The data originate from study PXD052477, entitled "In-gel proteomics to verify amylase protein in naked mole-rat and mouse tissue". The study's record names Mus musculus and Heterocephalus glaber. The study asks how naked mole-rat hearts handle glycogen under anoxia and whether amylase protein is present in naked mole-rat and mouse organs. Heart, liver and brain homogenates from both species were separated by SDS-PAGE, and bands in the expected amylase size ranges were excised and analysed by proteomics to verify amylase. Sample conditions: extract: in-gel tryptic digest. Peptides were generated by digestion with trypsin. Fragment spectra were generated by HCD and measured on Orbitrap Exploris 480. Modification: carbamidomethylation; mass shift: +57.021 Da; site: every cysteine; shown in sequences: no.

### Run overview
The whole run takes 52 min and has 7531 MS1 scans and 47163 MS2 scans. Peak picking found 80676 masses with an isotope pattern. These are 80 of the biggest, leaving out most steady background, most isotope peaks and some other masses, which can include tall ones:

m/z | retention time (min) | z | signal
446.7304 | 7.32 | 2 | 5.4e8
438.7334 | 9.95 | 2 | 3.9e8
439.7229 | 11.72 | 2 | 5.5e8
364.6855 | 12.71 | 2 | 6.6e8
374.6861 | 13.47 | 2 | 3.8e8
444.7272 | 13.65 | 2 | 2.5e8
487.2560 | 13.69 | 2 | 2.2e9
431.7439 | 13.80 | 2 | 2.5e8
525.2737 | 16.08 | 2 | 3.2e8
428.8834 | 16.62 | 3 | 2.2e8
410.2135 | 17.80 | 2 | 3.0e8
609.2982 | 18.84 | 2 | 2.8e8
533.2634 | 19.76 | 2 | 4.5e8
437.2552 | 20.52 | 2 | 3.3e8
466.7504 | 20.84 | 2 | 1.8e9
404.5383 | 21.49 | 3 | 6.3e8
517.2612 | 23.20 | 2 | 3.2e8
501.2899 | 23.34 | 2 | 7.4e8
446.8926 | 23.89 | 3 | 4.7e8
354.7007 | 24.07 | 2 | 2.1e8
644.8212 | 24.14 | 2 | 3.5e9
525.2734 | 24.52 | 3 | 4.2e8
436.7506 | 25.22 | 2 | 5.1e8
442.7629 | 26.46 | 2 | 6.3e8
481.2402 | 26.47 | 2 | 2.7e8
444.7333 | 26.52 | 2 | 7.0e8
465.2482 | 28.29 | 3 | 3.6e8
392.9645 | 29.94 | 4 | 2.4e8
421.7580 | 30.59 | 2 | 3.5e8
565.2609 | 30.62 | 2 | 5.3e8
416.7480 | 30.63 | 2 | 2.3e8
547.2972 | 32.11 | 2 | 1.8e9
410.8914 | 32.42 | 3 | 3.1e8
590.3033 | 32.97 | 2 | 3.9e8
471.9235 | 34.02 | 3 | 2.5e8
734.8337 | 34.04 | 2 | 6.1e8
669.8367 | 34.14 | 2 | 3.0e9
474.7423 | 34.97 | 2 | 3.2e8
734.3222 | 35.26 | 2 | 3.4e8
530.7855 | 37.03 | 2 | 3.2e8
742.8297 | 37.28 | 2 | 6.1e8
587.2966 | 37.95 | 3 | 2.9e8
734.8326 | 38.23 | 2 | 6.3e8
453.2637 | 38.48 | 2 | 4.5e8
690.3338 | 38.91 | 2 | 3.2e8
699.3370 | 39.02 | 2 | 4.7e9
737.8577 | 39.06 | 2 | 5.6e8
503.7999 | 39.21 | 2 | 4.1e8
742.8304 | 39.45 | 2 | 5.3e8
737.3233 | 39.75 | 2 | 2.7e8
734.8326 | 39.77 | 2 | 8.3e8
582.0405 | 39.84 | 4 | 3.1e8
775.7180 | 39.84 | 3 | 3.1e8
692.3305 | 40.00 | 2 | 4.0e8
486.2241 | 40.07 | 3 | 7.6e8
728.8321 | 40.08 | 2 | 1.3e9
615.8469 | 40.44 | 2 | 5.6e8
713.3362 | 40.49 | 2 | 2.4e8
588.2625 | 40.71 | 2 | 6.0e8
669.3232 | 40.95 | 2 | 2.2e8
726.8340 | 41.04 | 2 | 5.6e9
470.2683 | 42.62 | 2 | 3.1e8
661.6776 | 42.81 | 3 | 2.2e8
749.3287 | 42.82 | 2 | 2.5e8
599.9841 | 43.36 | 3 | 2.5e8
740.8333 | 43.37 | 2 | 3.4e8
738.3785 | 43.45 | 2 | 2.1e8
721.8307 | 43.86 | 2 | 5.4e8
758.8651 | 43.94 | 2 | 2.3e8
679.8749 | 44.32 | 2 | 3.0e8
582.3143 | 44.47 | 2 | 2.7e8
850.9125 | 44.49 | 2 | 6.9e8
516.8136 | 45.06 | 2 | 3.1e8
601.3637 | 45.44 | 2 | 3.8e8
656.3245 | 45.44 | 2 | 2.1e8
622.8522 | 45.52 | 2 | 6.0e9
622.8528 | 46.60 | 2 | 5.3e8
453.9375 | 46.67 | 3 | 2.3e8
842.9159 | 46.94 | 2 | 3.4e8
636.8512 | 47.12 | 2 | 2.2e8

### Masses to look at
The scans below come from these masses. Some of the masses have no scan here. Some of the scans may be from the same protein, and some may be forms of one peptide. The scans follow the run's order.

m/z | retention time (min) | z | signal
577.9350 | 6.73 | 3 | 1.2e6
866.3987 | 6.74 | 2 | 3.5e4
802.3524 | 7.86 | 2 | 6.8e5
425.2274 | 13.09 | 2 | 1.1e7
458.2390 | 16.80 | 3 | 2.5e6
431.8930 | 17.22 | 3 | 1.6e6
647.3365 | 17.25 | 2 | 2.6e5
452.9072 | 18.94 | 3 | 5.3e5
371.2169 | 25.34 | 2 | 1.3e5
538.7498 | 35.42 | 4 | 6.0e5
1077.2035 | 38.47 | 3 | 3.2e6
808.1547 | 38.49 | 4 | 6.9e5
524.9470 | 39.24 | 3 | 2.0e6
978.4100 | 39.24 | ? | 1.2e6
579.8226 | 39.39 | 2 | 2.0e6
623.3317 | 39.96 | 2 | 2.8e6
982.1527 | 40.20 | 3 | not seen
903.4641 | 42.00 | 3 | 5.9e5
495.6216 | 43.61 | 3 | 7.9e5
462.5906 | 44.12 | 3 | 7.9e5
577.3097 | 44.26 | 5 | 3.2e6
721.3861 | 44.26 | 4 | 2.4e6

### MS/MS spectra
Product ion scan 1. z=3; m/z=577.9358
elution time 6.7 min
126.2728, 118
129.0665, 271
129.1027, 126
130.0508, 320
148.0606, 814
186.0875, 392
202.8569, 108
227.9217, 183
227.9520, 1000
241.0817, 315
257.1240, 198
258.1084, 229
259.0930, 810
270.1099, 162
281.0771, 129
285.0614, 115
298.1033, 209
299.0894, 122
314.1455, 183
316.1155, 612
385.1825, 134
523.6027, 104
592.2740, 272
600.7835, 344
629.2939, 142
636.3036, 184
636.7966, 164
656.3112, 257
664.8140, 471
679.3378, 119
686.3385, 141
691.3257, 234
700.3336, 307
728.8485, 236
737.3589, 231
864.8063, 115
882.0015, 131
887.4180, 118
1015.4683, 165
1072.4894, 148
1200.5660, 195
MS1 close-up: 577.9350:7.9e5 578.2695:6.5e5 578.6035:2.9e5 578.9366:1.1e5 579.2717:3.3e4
Possible peptides: {"KKGDDQSQQGGAAGAGQE": "99%"}
Fragment ions:
GA internal	129.0665
b(2)++	129.1027
y(1)-H2O	130.0508
y(1)	148.0606
QG internal	186.0875
QQ internal	257.1240
y(2)-H2O	258.1084
y(2)-NH3	259.0930
QQG internal	314.1455
y(3)-NH3	316.1155
b(12)-NH3++	592.2740
b(12)++	600.7835
b(13)++	636.3036
b(14)++	664.8140
b(15)-H2O++	691.3257
b(15)++	700.3336
b(16)++	728.8485
b(8)	887.4180
b(9)	1015.4683
b(10)	1072.4894
b(12)	1200.5660

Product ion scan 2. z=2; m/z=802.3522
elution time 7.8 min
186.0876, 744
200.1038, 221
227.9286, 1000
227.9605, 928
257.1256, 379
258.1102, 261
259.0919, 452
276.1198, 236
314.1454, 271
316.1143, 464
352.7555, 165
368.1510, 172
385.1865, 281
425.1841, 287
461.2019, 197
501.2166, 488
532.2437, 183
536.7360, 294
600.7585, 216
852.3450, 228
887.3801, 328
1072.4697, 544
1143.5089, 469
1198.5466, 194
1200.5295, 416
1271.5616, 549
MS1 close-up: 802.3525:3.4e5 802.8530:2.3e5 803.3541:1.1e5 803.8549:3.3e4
Against scan 1, this peptide measures about 128.10 Da lighter. Shifted by that mass, divided by the ion's charge: that scan's b(9) to 887.3801 (b(8) here), b(12) to 1072.4697 (b(11) here), b(12)++ to 536.7360 (b(11)++ here), b(14)++ to 600.7585 (b(13)++ here).
Possible peptides: {"KGDDQSQQGGAAGAGQE": "90%"}
Fragment ions:
QG internal	186.0876
GAA internal	200.1038
QQ internal	257.1256
y(2)-H2O	258.1102
y(2)-NH3	259.0919
y(2)	276.1198
QQG internal	314.1454
y(3)-NH3	316.1143
y(5)	461.2019
b(10)++	501.2166
y(6)	532.2437
b(11)++	536.7360
b(13)++	600.7585
b(8)	887.3801
b(11)	1072.4697
b(12)	1143.5089
b(13)	1200.5295
b(14)	1271.5616

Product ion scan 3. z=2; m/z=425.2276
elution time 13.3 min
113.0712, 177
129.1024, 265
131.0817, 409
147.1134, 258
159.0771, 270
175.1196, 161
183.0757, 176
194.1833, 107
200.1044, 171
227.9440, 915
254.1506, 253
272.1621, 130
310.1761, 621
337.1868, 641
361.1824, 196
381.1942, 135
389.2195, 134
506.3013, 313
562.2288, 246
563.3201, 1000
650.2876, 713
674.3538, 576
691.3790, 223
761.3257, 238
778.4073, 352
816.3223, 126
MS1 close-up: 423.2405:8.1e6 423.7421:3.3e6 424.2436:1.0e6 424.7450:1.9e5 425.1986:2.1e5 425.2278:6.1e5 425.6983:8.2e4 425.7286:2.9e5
Possible peptides: {"ASQGPVYK": "99%"}
Fragment ions:
y(1)-H2O	129.1024
a(2)	131.0817
y(1)	147.1134
b(2)	159.0771
GPV internal	254.1506
y(2)	310.1761
y(7)-NH3++	381.1942
y(4)	506.3013
y(5)	563.3201
y(6)-NH3	674.3538
y(6)	691.3790
y(7)	778.4073

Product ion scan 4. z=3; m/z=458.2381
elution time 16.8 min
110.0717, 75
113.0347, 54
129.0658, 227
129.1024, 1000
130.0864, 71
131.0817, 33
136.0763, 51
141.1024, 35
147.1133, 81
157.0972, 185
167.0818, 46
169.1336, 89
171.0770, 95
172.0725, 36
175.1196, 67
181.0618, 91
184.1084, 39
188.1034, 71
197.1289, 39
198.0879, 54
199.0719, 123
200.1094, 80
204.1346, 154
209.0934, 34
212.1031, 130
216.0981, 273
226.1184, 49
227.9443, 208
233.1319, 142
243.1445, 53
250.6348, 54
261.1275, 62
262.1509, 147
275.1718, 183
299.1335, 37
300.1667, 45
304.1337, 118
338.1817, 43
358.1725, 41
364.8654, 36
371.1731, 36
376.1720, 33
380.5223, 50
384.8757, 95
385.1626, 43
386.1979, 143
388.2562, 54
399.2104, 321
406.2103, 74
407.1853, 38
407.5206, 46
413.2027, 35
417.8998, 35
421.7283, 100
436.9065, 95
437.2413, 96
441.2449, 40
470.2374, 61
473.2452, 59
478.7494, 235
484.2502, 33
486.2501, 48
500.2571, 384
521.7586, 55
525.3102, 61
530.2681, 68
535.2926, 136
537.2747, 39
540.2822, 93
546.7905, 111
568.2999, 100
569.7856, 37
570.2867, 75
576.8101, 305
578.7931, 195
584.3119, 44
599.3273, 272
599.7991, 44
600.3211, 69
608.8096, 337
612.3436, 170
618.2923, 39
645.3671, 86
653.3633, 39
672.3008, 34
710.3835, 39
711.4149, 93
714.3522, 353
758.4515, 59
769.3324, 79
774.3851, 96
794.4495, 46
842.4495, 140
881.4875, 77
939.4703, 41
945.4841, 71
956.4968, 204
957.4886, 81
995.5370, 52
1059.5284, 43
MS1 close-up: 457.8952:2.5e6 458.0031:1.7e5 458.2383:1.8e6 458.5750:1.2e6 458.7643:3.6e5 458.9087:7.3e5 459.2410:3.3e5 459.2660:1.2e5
Possible peptides: {"GVM[Oxidation]INKDVTHSR": "99%"}
Fragment ions:
immonium H	110.0717
a(2)	129.1024
b(2)	157.0972
y(1)	175.1196
y(3)++	200.1094
M[Oxidation]I-CO internal	233.1319
NK internal	243.1445
y(4)++	250.6348
M[Oxidation]I internal	261.1275
y(2)	262.1509
y(5)++	300.1667
b(3)	304.1337
VTH internal	338.1817
NKD internal	358.1725
y(3)	399.2104
y(10)+++	406.2103
y(7)++	421.7283
precursor-CH4SO+++	436.9065
precursor-CH4SO+++ isotope	437.2413
y(8)-NH3++	470.2374
y(8)++	478.7494
y(4)	500.2571
y(9)++	535.2926
y(10)-CH4SO++	576.8101
y(5)	599.3273
b(11)++	599.7991
y(10)++	608.8096
b(7)-CH4SO	710.3835
y(6)	714.3522
b(7)	774.3851
y(7)	842.4495
y(8)-NH3	939.4703
y(8)	956.4968

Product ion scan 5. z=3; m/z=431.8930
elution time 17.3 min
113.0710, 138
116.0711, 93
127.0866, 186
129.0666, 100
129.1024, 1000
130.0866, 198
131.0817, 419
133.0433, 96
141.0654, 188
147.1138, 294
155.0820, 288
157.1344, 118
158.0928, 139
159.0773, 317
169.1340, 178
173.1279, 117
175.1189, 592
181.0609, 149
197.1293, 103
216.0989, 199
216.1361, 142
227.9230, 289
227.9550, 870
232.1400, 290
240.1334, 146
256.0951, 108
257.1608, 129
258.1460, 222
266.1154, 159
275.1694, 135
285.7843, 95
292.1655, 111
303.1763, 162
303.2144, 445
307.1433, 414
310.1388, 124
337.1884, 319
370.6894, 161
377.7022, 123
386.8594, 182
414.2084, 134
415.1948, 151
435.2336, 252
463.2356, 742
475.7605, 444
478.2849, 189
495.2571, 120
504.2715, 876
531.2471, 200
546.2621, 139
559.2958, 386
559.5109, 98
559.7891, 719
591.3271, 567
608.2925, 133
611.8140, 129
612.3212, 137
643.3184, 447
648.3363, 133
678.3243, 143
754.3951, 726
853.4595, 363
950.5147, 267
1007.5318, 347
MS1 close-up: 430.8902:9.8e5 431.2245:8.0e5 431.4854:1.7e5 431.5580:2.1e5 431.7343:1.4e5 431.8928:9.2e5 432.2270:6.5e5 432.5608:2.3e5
Against scan 3, the neutral mass is about 444.22 Da heavier. Recurring here: scan 3's b(2) and y(1). Shifted by that mass: that scan's y(2) to 754.3951 (y(6) here), y(4) to 950.5147 (y(8) here), y(5) to 1007.5318 (y(9) here).
Possible peptides: {"ASQGPVYKGVCK": "99%"}
Fragment ions:
GP-CO internal	127.0866
y(1)-H2O	129.1024
y(1)-NH3	130.0866
a(2)	131.0817
immonium C(cam)	133.0433
b(2)-H2O	141.0654
y(1)	147.1138
GP internal	155.0820
b(2)	159.0773
PV-CO internal	169.1340
PV internal	197.1293
SQ internal	216.0989
YK internal	292.1655
y(2)	307.1433
y(6)++	377.7022
y(4)	463.2356
y(8)++	475.7605
y(9)++	504.2715
y(10)-NH3++	559.7891
y(5)	591.3271
y(11)++	611.8140
y(11)++ isotope	612.3212
y(6)	754.3951
y(7)	853.4595
y(8)	950.5147
y(9)	1007.5318

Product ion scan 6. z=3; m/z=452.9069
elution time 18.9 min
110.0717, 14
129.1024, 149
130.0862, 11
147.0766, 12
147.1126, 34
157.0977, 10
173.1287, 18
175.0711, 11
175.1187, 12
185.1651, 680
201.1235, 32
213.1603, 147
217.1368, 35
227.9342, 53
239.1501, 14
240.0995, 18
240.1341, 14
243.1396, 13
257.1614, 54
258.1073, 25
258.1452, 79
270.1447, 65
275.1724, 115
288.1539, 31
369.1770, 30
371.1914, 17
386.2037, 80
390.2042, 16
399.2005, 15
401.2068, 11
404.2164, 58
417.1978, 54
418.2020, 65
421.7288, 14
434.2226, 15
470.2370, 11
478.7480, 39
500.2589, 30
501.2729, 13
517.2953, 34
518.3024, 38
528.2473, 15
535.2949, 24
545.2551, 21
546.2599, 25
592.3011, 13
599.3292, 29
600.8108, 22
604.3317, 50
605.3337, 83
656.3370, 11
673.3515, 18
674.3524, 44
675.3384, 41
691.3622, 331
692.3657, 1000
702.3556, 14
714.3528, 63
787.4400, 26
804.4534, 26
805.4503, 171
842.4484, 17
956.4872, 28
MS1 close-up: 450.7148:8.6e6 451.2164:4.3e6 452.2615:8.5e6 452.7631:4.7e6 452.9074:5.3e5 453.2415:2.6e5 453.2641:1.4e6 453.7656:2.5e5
Against scan 4, the neutral mass is about 15.99 Da lighter. Shared peaks include that scan's y(4), y(5), y(6), y(7), y(7)++, y(8), y(8)++ and y(9)++. Moved by the same mass, divided by the ion's charge: that scan's y(10)++ to 600.8108.
Possible peptides: {"GVMINKDVTHSR": "90%"}
Fragment ions:
immonium H	110.0717
a(2)	129.1024
b(2)	157.0977
y(1)	175.1187
y(7)++	421.7288
y(8)-NH3++	470.2370
y(8)++	478.7480
y(4)	500.2589
y(9)++	535.2949
y(10)-NH3++	592.3011
y(5)	599.3292
y(10)++	600.8108
y(6)	714.3528
y(7)	842.4484
y(8)	956.4872
Another precursor seems to contribute: VISSIEQK (2+, m/z 452.26): y(1) 147.1126, b(2) 213.1603, y(2) 275.1724, y(3) 404.2164, y(4) 517.2953, y(5) 604.3317, y(6) 691.3622

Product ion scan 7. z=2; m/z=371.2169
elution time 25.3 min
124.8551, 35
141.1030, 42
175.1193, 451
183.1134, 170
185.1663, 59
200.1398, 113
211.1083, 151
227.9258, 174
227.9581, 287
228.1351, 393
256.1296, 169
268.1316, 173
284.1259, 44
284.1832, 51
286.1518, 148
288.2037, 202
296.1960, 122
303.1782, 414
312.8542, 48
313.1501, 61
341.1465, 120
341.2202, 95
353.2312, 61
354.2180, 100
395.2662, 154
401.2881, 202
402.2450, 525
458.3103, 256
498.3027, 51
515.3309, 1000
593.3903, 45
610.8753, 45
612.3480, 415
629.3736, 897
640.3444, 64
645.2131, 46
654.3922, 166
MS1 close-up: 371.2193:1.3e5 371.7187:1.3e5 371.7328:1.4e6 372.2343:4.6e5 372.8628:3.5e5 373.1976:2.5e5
Possible peptides: {"GPEGLLR": "45%"}
Fragment ions:
y(1)	175.1193
a(3)	256.1296
b(3)	284.1259
y(2)	288.2037
a(4)	313.1501
b(4)	341.1465
y(3)	401.2881
y(4)	458.3103

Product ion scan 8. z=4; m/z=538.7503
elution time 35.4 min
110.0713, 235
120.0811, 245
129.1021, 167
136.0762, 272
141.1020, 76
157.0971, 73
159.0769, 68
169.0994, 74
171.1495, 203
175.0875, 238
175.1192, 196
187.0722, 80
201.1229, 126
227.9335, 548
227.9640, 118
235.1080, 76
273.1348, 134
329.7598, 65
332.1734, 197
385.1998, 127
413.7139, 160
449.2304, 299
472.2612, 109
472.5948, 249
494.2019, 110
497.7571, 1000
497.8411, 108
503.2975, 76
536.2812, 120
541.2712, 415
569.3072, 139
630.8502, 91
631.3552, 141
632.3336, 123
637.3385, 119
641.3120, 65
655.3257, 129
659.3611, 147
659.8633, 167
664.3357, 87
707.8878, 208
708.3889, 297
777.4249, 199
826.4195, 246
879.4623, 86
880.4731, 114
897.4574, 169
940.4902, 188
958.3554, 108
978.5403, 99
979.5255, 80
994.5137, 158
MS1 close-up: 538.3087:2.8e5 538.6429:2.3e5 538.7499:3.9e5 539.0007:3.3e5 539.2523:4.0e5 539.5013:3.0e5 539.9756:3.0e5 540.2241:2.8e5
Possible peptides: {"FSGWYDSDLSPAGHEEAKR": "99%"}
Fragment ions:
immonium H	110.0713
immonium F	120.0811
immonium Y	136.0762
y(1)	175.1192
LS internal	201.1229
b(2)	235.1080
y(9)+++	332.1734
y(6)++	385.1998
y(7)++	413.7139
y(8)++	449.2304
SGWY internal	494.2019
y(9)++	497.7571
y(4)	503.2975
y(10)++	541.2712
y(5)	632.3336
y(12)++	655.3257
y(7)	826.4195
y(8)	897.4574
b(8)	958.3554
y(9)	994.5137

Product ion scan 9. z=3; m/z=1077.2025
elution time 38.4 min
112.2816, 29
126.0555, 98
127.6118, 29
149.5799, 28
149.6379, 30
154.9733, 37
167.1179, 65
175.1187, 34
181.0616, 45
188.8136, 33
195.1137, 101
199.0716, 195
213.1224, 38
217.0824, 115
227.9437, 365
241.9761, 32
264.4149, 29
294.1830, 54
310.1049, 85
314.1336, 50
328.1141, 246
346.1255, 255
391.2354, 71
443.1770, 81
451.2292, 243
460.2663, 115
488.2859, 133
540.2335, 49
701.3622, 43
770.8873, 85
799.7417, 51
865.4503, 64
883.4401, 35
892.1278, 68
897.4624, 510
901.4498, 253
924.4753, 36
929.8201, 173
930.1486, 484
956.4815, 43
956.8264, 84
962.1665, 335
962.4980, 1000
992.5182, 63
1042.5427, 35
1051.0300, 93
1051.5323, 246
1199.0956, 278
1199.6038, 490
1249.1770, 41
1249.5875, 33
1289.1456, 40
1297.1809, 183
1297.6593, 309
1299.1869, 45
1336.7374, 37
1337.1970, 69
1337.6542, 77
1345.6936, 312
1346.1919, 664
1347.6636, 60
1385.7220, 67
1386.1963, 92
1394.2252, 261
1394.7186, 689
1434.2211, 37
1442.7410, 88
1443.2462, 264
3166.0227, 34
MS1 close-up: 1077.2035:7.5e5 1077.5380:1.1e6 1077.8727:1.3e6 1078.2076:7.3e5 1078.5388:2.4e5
Possible peptides: {"[Acetyl]-SSEPPPPVPAQPPTHQPSGGLLDTPQDRER": "90%"}
Fragment ions:
y(1)	175.1187
b(2)-H2O	199.0716
b(2)	217.0824
PPV internal	294.1830
SEP internal	314.1336
b(3)-H2O	328.1141
b(3)	346.1255
PPPV internal	391.2354
b(4)	443.1770
y(7)++	451.2292
y(3)	460.2663
PPPPV internal	488.2859
b(5)	540.2335
y(14)++	770.8873
y(7)-H2O	883.4401
y(7)	901.4498
y(27)+++	962.1665
y(27)+++ isotope	962.4980
b(21)++	1051.0300
y(22)++	1199.0956
y(22)++ isotope	1199.6038
y(24)++	1297.1809
y(25)-NH3++	1337.1970
y(25)++	1345.6936
y(25)++ isotope	1346.1919
y(26)-NH3++	1385.7220
y(26)++	1394.2252
y(26)++ isotope	1394.7186
y(27)-NH3++	1434.2211
y(27)++	1442.7410
y(27)++ isotope	1443.2462

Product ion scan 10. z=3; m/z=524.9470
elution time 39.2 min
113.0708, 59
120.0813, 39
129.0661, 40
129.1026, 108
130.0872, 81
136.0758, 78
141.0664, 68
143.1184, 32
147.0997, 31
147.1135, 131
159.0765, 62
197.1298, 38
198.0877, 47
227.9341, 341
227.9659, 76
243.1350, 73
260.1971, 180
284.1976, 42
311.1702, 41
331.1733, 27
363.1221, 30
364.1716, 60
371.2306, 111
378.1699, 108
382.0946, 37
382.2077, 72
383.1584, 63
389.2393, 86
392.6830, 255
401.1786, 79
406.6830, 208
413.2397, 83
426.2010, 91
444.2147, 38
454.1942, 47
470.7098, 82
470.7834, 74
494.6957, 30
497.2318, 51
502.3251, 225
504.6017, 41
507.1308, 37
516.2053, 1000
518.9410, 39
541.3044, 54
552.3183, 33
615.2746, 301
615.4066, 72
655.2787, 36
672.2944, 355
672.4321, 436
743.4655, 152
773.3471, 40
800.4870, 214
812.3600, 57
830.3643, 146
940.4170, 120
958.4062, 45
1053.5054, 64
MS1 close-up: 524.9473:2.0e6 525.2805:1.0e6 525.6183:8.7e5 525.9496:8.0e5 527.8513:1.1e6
Possible peptides: {"REDDVGTGAGLLEIK": "99%"}
Fragment ions:
GA internal	129.0661
y(1)-H2O	129.1026
y(1)-NH3	130.0872
GT-H2O internal	141.0664
y(1)	147.1135
GT internal	159.0765
LE internal	243.1350
y(2)	260.1971
GLL internal	284.1976
y(3)-H2O	371.2306
b(7)-H2O++	378.1699
y(3)	389.2393
b(3)	401.1786
b(8)-H2O++	406.6830
GLLE internal	413.2397
b(10)-H2O++	470.7098
y(10)-H2O++	470.7834
y(4)	502.3251
b(4)	516.2053
precursor-H2O+++	518.9410
b(5)	615.2746
y(5)	615.4066
b(6)	672.2944
y(6)	672.4321
y(7)	743.4655
b(7)	773.3471
y(8)	800.4870
b(8)-H2O	812.3600
b(8)	830.3643
b(10)-H2O	940.4170
b(11)-H2O	1053.5054

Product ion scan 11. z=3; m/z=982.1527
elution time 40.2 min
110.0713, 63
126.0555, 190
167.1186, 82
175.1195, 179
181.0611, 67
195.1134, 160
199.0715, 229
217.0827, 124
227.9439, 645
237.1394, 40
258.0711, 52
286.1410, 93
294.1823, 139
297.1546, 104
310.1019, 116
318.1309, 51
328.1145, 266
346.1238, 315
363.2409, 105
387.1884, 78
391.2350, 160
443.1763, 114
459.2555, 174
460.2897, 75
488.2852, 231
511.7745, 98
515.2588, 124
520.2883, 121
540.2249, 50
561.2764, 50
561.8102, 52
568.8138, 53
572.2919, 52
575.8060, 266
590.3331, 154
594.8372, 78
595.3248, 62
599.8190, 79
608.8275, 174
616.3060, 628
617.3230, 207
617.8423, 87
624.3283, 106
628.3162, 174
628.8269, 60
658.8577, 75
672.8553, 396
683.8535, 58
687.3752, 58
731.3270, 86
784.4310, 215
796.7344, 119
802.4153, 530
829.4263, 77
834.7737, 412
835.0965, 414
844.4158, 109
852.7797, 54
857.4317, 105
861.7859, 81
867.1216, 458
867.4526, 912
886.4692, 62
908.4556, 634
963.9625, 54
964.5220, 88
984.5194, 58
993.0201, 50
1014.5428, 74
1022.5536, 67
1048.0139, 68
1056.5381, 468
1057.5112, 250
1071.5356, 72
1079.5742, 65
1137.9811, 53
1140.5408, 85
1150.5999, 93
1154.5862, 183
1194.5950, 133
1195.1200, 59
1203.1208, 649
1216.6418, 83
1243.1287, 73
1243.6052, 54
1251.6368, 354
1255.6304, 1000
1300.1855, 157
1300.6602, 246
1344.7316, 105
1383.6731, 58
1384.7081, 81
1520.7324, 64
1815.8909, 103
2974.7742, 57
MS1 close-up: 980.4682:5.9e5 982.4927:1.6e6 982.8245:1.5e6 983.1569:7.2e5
Relative to scan 9, this peptide measures about 285.15 Da lighter. Shared peaks include that scan's b(2), b(3), b(4), b(5) and y(1). Moved by the same mass, divided by the ion's charge: scan 9's y(7) to 616.3060 (y(5) here), y(14)++ to 628.3162 (y(12)++ here), y(22)++ to 1056.5381 (y(20)++ here), y(24)++ to 1154.5862 (y(22)++ here), y(25)++ to 1203.1208 (y(23)++ here).
Possible peptides: {"[Acetyl]-SSEPPPPVPAQPPTHQPSGGLLDTPQDR": "99%"}
Fragment ions:
immonium H	110.0713
PP-CO internal	167.1186
y(1)	175.1195
PP internal	195.1134
b(2)-H2O	199.0715
b(2)	217.0827
PPV internal	294.1823
PAQ internal	297.1546
a(3)	318.1309
b(3)-H2O	328.1145
b(3)	346.1238
PPPV internal	391.2350
b(4)	443.1763
PPPPV internal	488.2852
y(4)	515.2588
b(5)	540.2249
PPTHQ internal	561.2764
PPVPAQ internal	590.3331
y(5)	616.3060
y(12)++	628.3162
y(6)	731.3270
y(7)	844.4158
y(17)++	908.4556
y(18)-NH3++	963.9625
y(20)-NH3++	1048.0139
y(20)++	1056.5381
y(10)	1071.5356
y(22)++	1154.5862
y(23)-NH3++	1194.5950
y(23)++	1203.1208
y(24)-NH3++	1243.1287
y(24)++	1251.6368
y(12)	1255.6304
y(25)++	1300.1855
y(13)	1383.6731
y(14)	1520.7324
y(17)	1815.8909

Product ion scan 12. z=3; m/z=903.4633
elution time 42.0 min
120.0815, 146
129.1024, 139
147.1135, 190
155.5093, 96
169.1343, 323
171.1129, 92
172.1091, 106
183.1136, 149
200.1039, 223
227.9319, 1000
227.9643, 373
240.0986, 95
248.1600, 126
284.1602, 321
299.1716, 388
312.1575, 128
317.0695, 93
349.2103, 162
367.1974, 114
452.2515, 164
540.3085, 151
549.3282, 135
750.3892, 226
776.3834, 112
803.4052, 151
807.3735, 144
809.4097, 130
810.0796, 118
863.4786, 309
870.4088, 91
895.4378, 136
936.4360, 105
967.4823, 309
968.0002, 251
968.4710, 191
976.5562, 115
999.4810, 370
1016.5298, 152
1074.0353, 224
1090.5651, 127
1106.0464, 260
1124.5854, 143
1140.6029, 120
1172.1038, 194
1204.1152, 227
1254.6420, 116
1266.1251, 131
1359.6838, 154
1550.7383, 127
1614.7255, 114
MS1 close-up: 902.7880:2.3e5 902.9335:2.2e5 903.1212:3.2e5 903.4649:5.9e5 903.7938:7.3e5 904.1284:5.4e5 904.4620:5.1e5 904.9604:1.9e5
Possible peptides: {"ISTPVDVNNRDM[Oxidation]M[Oxidation]LNIINSSITTK": "90%"}
Fragment ions:
y(1)-H2O	129.1024
y(1)	147.1135
b(2)-H2O	183.1136
y(2)	248.1600
b(3)-H2O	284.1602
PVD internal	312.1575
y(3)	349.2103
y(5)	549.3282
y(7)	750.3892
b(8)-NH3	809.4097
y(8)	863.4786
y(9)	976.5562
y(19)++	1106.0464
y(21)-CH4SO++	1172.1038
y(21)++	1204.1152
y(22)++	1254.6420

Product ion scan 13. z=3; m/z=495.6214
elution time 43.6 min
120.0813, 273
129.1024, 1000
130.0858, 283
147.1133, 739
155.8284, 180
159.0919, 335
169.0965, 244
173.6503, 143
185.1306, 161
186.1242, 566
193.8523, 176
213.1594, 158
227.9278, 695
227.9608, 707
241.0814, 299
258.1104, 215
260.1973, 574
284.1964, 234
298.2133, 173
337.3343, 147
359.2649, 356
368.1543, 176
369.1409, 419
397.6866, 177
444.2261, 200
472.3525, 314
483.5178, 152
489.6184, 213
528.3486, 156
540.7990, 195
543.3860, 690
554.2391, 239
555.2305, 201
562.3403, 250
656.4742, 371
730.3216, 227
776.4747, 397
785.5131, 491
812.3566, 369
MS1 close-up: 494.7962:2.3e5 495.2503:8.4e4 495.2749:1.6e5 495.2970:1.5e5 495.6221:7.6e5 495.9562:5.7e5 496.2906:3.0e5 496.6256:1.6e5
Possible peptides: {"QEQWKEIALVIK": "99%"}
Fragment ions:
y(1)-H2O	129.1024
y(1)-NH3	130.0858
y(1)	147.1133
immonium W	159.0919
IA internal	185.1306
LV internal	213.1594
b(2)-NH3	241.0814
b(2)	258.1104
y(2)	260.1973
ALV internal	284.1964
IAL internal	298.2133
y(3)	359.2649
b(3)-H2O	368.1543
b(3)-NH3	369.1409
WKE internal	444.2261
y(4)	472.3525
precursor-H2O+++	489.6184
y(5)	543.3860
b(4)-H2O	554.2391
b(4)-NH3	555.2305
y(6)	656.4742
y(7)	785.5131
b(6)-NH3	812.3566

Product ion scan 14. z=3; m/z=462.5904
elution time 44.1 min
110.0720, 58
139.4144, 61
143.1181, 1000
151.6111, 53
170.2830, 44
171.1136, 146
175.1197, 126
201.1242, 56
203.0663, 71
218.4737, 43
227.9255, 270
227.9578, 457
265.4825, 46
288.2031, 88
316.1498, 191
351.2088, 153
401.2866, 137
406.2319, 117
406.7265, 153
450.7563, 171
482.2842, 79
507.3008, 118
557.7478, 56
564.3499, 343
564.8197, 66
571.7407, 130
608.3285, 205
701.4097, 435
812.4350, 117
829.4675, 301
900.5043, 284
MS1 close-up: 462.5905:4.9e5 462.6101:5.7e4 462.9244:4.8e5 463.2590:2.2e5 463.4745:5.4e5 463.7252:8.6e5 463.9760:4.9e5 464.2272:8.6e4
Possible peptides: {"GISDLAQHYLLR": "99%"}
Fragment ions:
immonium H	110.0720
a(2)	143.1181
b(2)	171.1136
y(1)	175.1197
IS internal	201.1242
SD internal	203.0663
y(2)	288.2031
ISD internal	316.1498
y(5)++	351.2088
y(3)	401.2866
y(6)-NH3++	406.7265
y(7)++	450.7563
y(8)++	507.3008
y(4)	564.3499
y(10)++	608.3285
y(5)	701.4097
y(6)-NH3	812.4350
y(6)	829.4675
y(7)	900.5043

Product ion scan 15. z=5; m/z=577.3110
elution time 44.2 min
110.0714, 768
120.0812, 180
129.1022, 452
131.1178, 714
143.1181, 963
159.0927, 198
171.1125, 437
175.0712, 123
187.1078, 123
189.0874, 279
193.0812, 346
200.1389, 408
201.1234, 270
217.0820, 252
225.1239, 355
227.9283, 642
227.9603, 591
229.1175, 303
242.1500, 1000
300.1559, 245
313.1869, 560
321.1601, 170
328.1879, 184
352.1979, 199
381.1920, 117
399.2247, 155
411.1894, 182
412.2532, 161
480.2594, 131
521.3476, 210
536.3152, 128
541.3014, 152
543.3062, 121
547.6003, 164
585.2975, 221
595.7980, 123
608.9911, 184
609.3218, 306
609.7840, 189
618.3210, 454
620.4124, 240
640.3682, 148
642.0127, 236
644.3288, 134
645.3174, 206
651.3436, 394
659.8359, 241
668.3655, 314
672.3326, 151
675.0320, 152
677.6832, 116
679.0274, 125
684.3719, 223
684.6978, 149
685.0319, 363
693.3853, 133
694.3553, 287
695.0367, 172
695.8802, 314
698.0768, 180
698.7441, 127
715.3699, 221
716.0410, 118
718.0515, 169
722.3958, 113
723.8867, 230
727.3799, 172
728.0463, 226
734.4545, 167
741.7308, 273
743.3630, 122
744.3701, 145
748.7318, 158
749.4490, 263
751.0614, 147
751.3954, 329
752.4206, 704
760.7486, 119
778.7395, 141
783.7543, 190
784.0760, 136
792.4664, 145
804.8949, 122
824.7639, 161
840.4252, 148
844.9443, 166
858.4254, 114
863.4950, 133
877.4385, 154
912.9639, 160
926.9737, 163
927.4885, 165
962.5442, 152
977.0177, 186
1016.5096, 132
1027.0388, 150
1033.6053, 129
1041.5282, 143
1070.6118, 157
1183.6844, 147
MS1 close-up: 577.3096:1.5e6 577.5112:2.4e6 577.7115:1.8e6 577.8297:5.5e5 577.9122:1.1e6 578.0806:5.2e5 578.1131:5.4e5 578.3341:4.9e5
Possible peptides: {"LQAVEVVITHLAPGTKHETWSGHVVSS": "99%"}
Fragment ions:
immonium H	110.0714
immonium W	159.0927
y(2)-H2O	175.0712
y(2)	193.0812
b(2)-NH3	225.1239
b(2)	242.1500
AVE internal	300.1559
b(3)	313.1869
VEV internal	328.1879
ITH internal	352.1979
SGHV internal	381.1920
AVEV internal	399.2247
b(4)	412.2532
b(5)	541.3014
y(6)	585.2975
b(6)	640.3682
y(7)	672.3326
y(19)+++	677.6832
y(20)+++	715.3699
b(7)-NH3	722.3958
y(15)++	804.8949
y(16)++	840.4252
y(8)	858.4254
b(18)++	962.5442

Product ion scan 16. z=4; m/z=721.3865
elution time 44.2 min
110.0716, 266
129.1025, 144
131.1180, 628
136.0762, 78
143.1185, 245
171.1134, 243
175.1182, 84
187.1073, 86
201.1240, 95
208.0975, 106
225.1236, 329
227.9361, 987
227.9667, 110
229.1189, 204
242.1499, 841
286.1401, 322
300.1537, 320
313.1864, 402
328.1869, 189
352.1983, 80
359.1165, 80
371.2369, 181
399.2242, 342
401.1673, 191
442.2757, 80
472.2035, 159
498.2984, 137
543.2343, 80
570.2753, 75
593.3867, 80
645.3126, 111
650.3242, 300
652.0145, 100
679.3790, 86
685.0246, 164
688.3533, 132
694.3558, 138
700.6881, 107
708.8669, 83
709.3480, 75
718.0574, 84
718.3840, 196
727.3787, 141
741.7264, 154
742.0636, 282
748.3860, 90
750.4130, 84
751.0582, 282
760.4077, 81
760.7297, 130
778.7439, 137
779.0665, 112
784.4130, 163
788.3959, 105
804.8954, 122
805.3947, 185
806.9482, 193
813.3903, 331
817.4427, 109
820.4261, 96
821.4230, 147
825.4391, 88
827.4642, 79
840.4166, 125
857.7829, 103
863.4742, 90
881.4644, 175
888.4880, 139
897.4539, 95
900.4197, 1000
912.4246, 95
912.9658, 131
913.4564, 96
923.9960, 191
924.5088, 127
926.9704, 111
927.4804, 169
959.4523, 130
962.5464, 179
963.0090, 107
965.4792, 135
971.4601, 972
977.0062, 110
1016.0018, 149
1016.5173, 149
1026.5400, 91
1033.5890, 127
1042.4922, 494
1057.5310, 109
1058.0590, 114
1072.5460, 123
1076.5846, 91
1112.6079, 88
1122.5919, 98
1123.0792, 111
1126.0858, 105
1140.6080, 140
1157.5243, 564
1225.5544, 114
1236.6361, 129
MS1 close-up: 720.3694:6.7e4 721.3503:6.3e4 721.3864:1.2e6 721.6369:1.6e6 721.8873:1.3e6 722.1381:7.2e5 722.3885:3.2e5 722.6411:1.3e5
Same neutral mass as scan 15, in a different charge state and at about the same time. The peaks in common include that scan's b(2), b(3), b(18)++, y(15)++ and y(16)++.
Possible peptides: {"LQAVEVVITHLAPGTKHETWSGHVVSS": "90%"}
Fragment ions:
immonium H	110.0716
b(2)-NH3	225.1236
b(2)	242.1499
b(3)	313.1864
y(21)+++	748.3860
y(15)++	804.8954
y(15)++ isotope	805.3947
y(16)++	840.4166
y(9)	959.4523
b(18)++	962.5464
y(18)++	965.4792
y(19)++	1016.0018
y(20)++	1072.5460
b(21)-H2O++	1140.6080
y(11)	1225.5544

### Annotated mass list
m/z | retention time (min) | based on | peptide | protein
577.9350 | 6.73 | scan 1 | KKGDDQSQQGGAAGAGQE | CCT3
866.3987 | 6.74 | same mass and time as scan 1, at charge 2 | KKGDDQSQQGGAAGAGQE | CCT3
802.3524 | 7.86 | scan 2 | KGDDQSQQGGAAGAGQE | CCT3
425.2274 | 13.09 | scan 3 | ASQGPVYK | CARHSP1
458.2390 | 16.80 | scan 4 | GVM[Oxidation]INKDVTHSR | CCT3
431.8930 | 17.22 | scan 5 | ASQGPVYKGVCK | CARHSP1
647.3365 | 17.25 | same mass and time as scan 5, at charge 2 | ASQGPVYKGVCK | CARHSP1
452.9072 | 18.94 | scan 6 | GVMINKDVTHSR | CCT3
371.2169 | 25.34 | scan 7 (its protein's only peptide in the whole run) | GPEGLLR (only a guess) | Clec2l, if the peptide is right (rests on one peptide)
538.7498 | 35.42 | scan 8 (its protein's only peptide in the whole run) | FSGWYDSDLSPAGHEEAKR | Phosphoglycerate mutase 1-like (A0AAX6R2R9) (rests on one peptide)
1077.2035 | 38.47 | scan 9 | [Acetyl]-SSEPPPPVPAQPPTHQPSGGLLDTPQDRER | CARHSP1
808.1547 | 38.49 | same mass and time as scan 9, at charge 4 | [Acetyl]-SSEPPPPVPAQPPTHQPSGGLLDTPQDRER | CARHSP1
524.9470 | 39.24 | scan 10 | REDDVGTGAGLLEIK | CCT3
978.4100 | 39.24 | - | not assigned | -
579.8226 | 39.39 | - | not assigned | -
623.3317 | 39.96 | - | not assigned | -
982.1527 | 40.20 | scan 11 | [Acetyl]-SSEPPPPVPAQPPTHQPSGGLLDTPQDR | CARHSP1
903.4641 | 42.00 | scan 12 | ISTPVDVNNRDM[Oxidation]M[Oxidation]LNIINSSITTK | CCT3
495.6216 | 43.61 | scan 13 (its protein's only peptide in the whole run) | QEQWKEIALVIK | Got2 (rests on one peptide)
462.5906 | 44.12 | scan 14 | GISDLAQHYLLR | CCT3
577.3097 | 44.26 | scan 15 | LQAVEVVITHLAPGTKHETWSGHVVSS | CARHSP1
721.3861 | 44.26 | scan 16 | LQAVEVVITHLAPGTKHETWSGHVVSS | CARHSP1

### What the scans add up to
- Scans 1, 2, 4, 6, 10, 12 and 14: 6 peptides of T-complex protein 1 subunit gamma (CCT3, A0A0P6JN46, Heterocephalus glaber). These scans cover residues 140-163, 217-228, 295-306, 339-353 and 528-545 of its 545 residues.
- Scans 3, 5, 9, 11, 15 and 16: 5 peptides of Calcium-regulated heat stable protein 1 (CARHSP1, G5BSC7, Heterocephalus glaber). These scans cover residues 2-31, 59-70 and 123-149 of its 149 residues.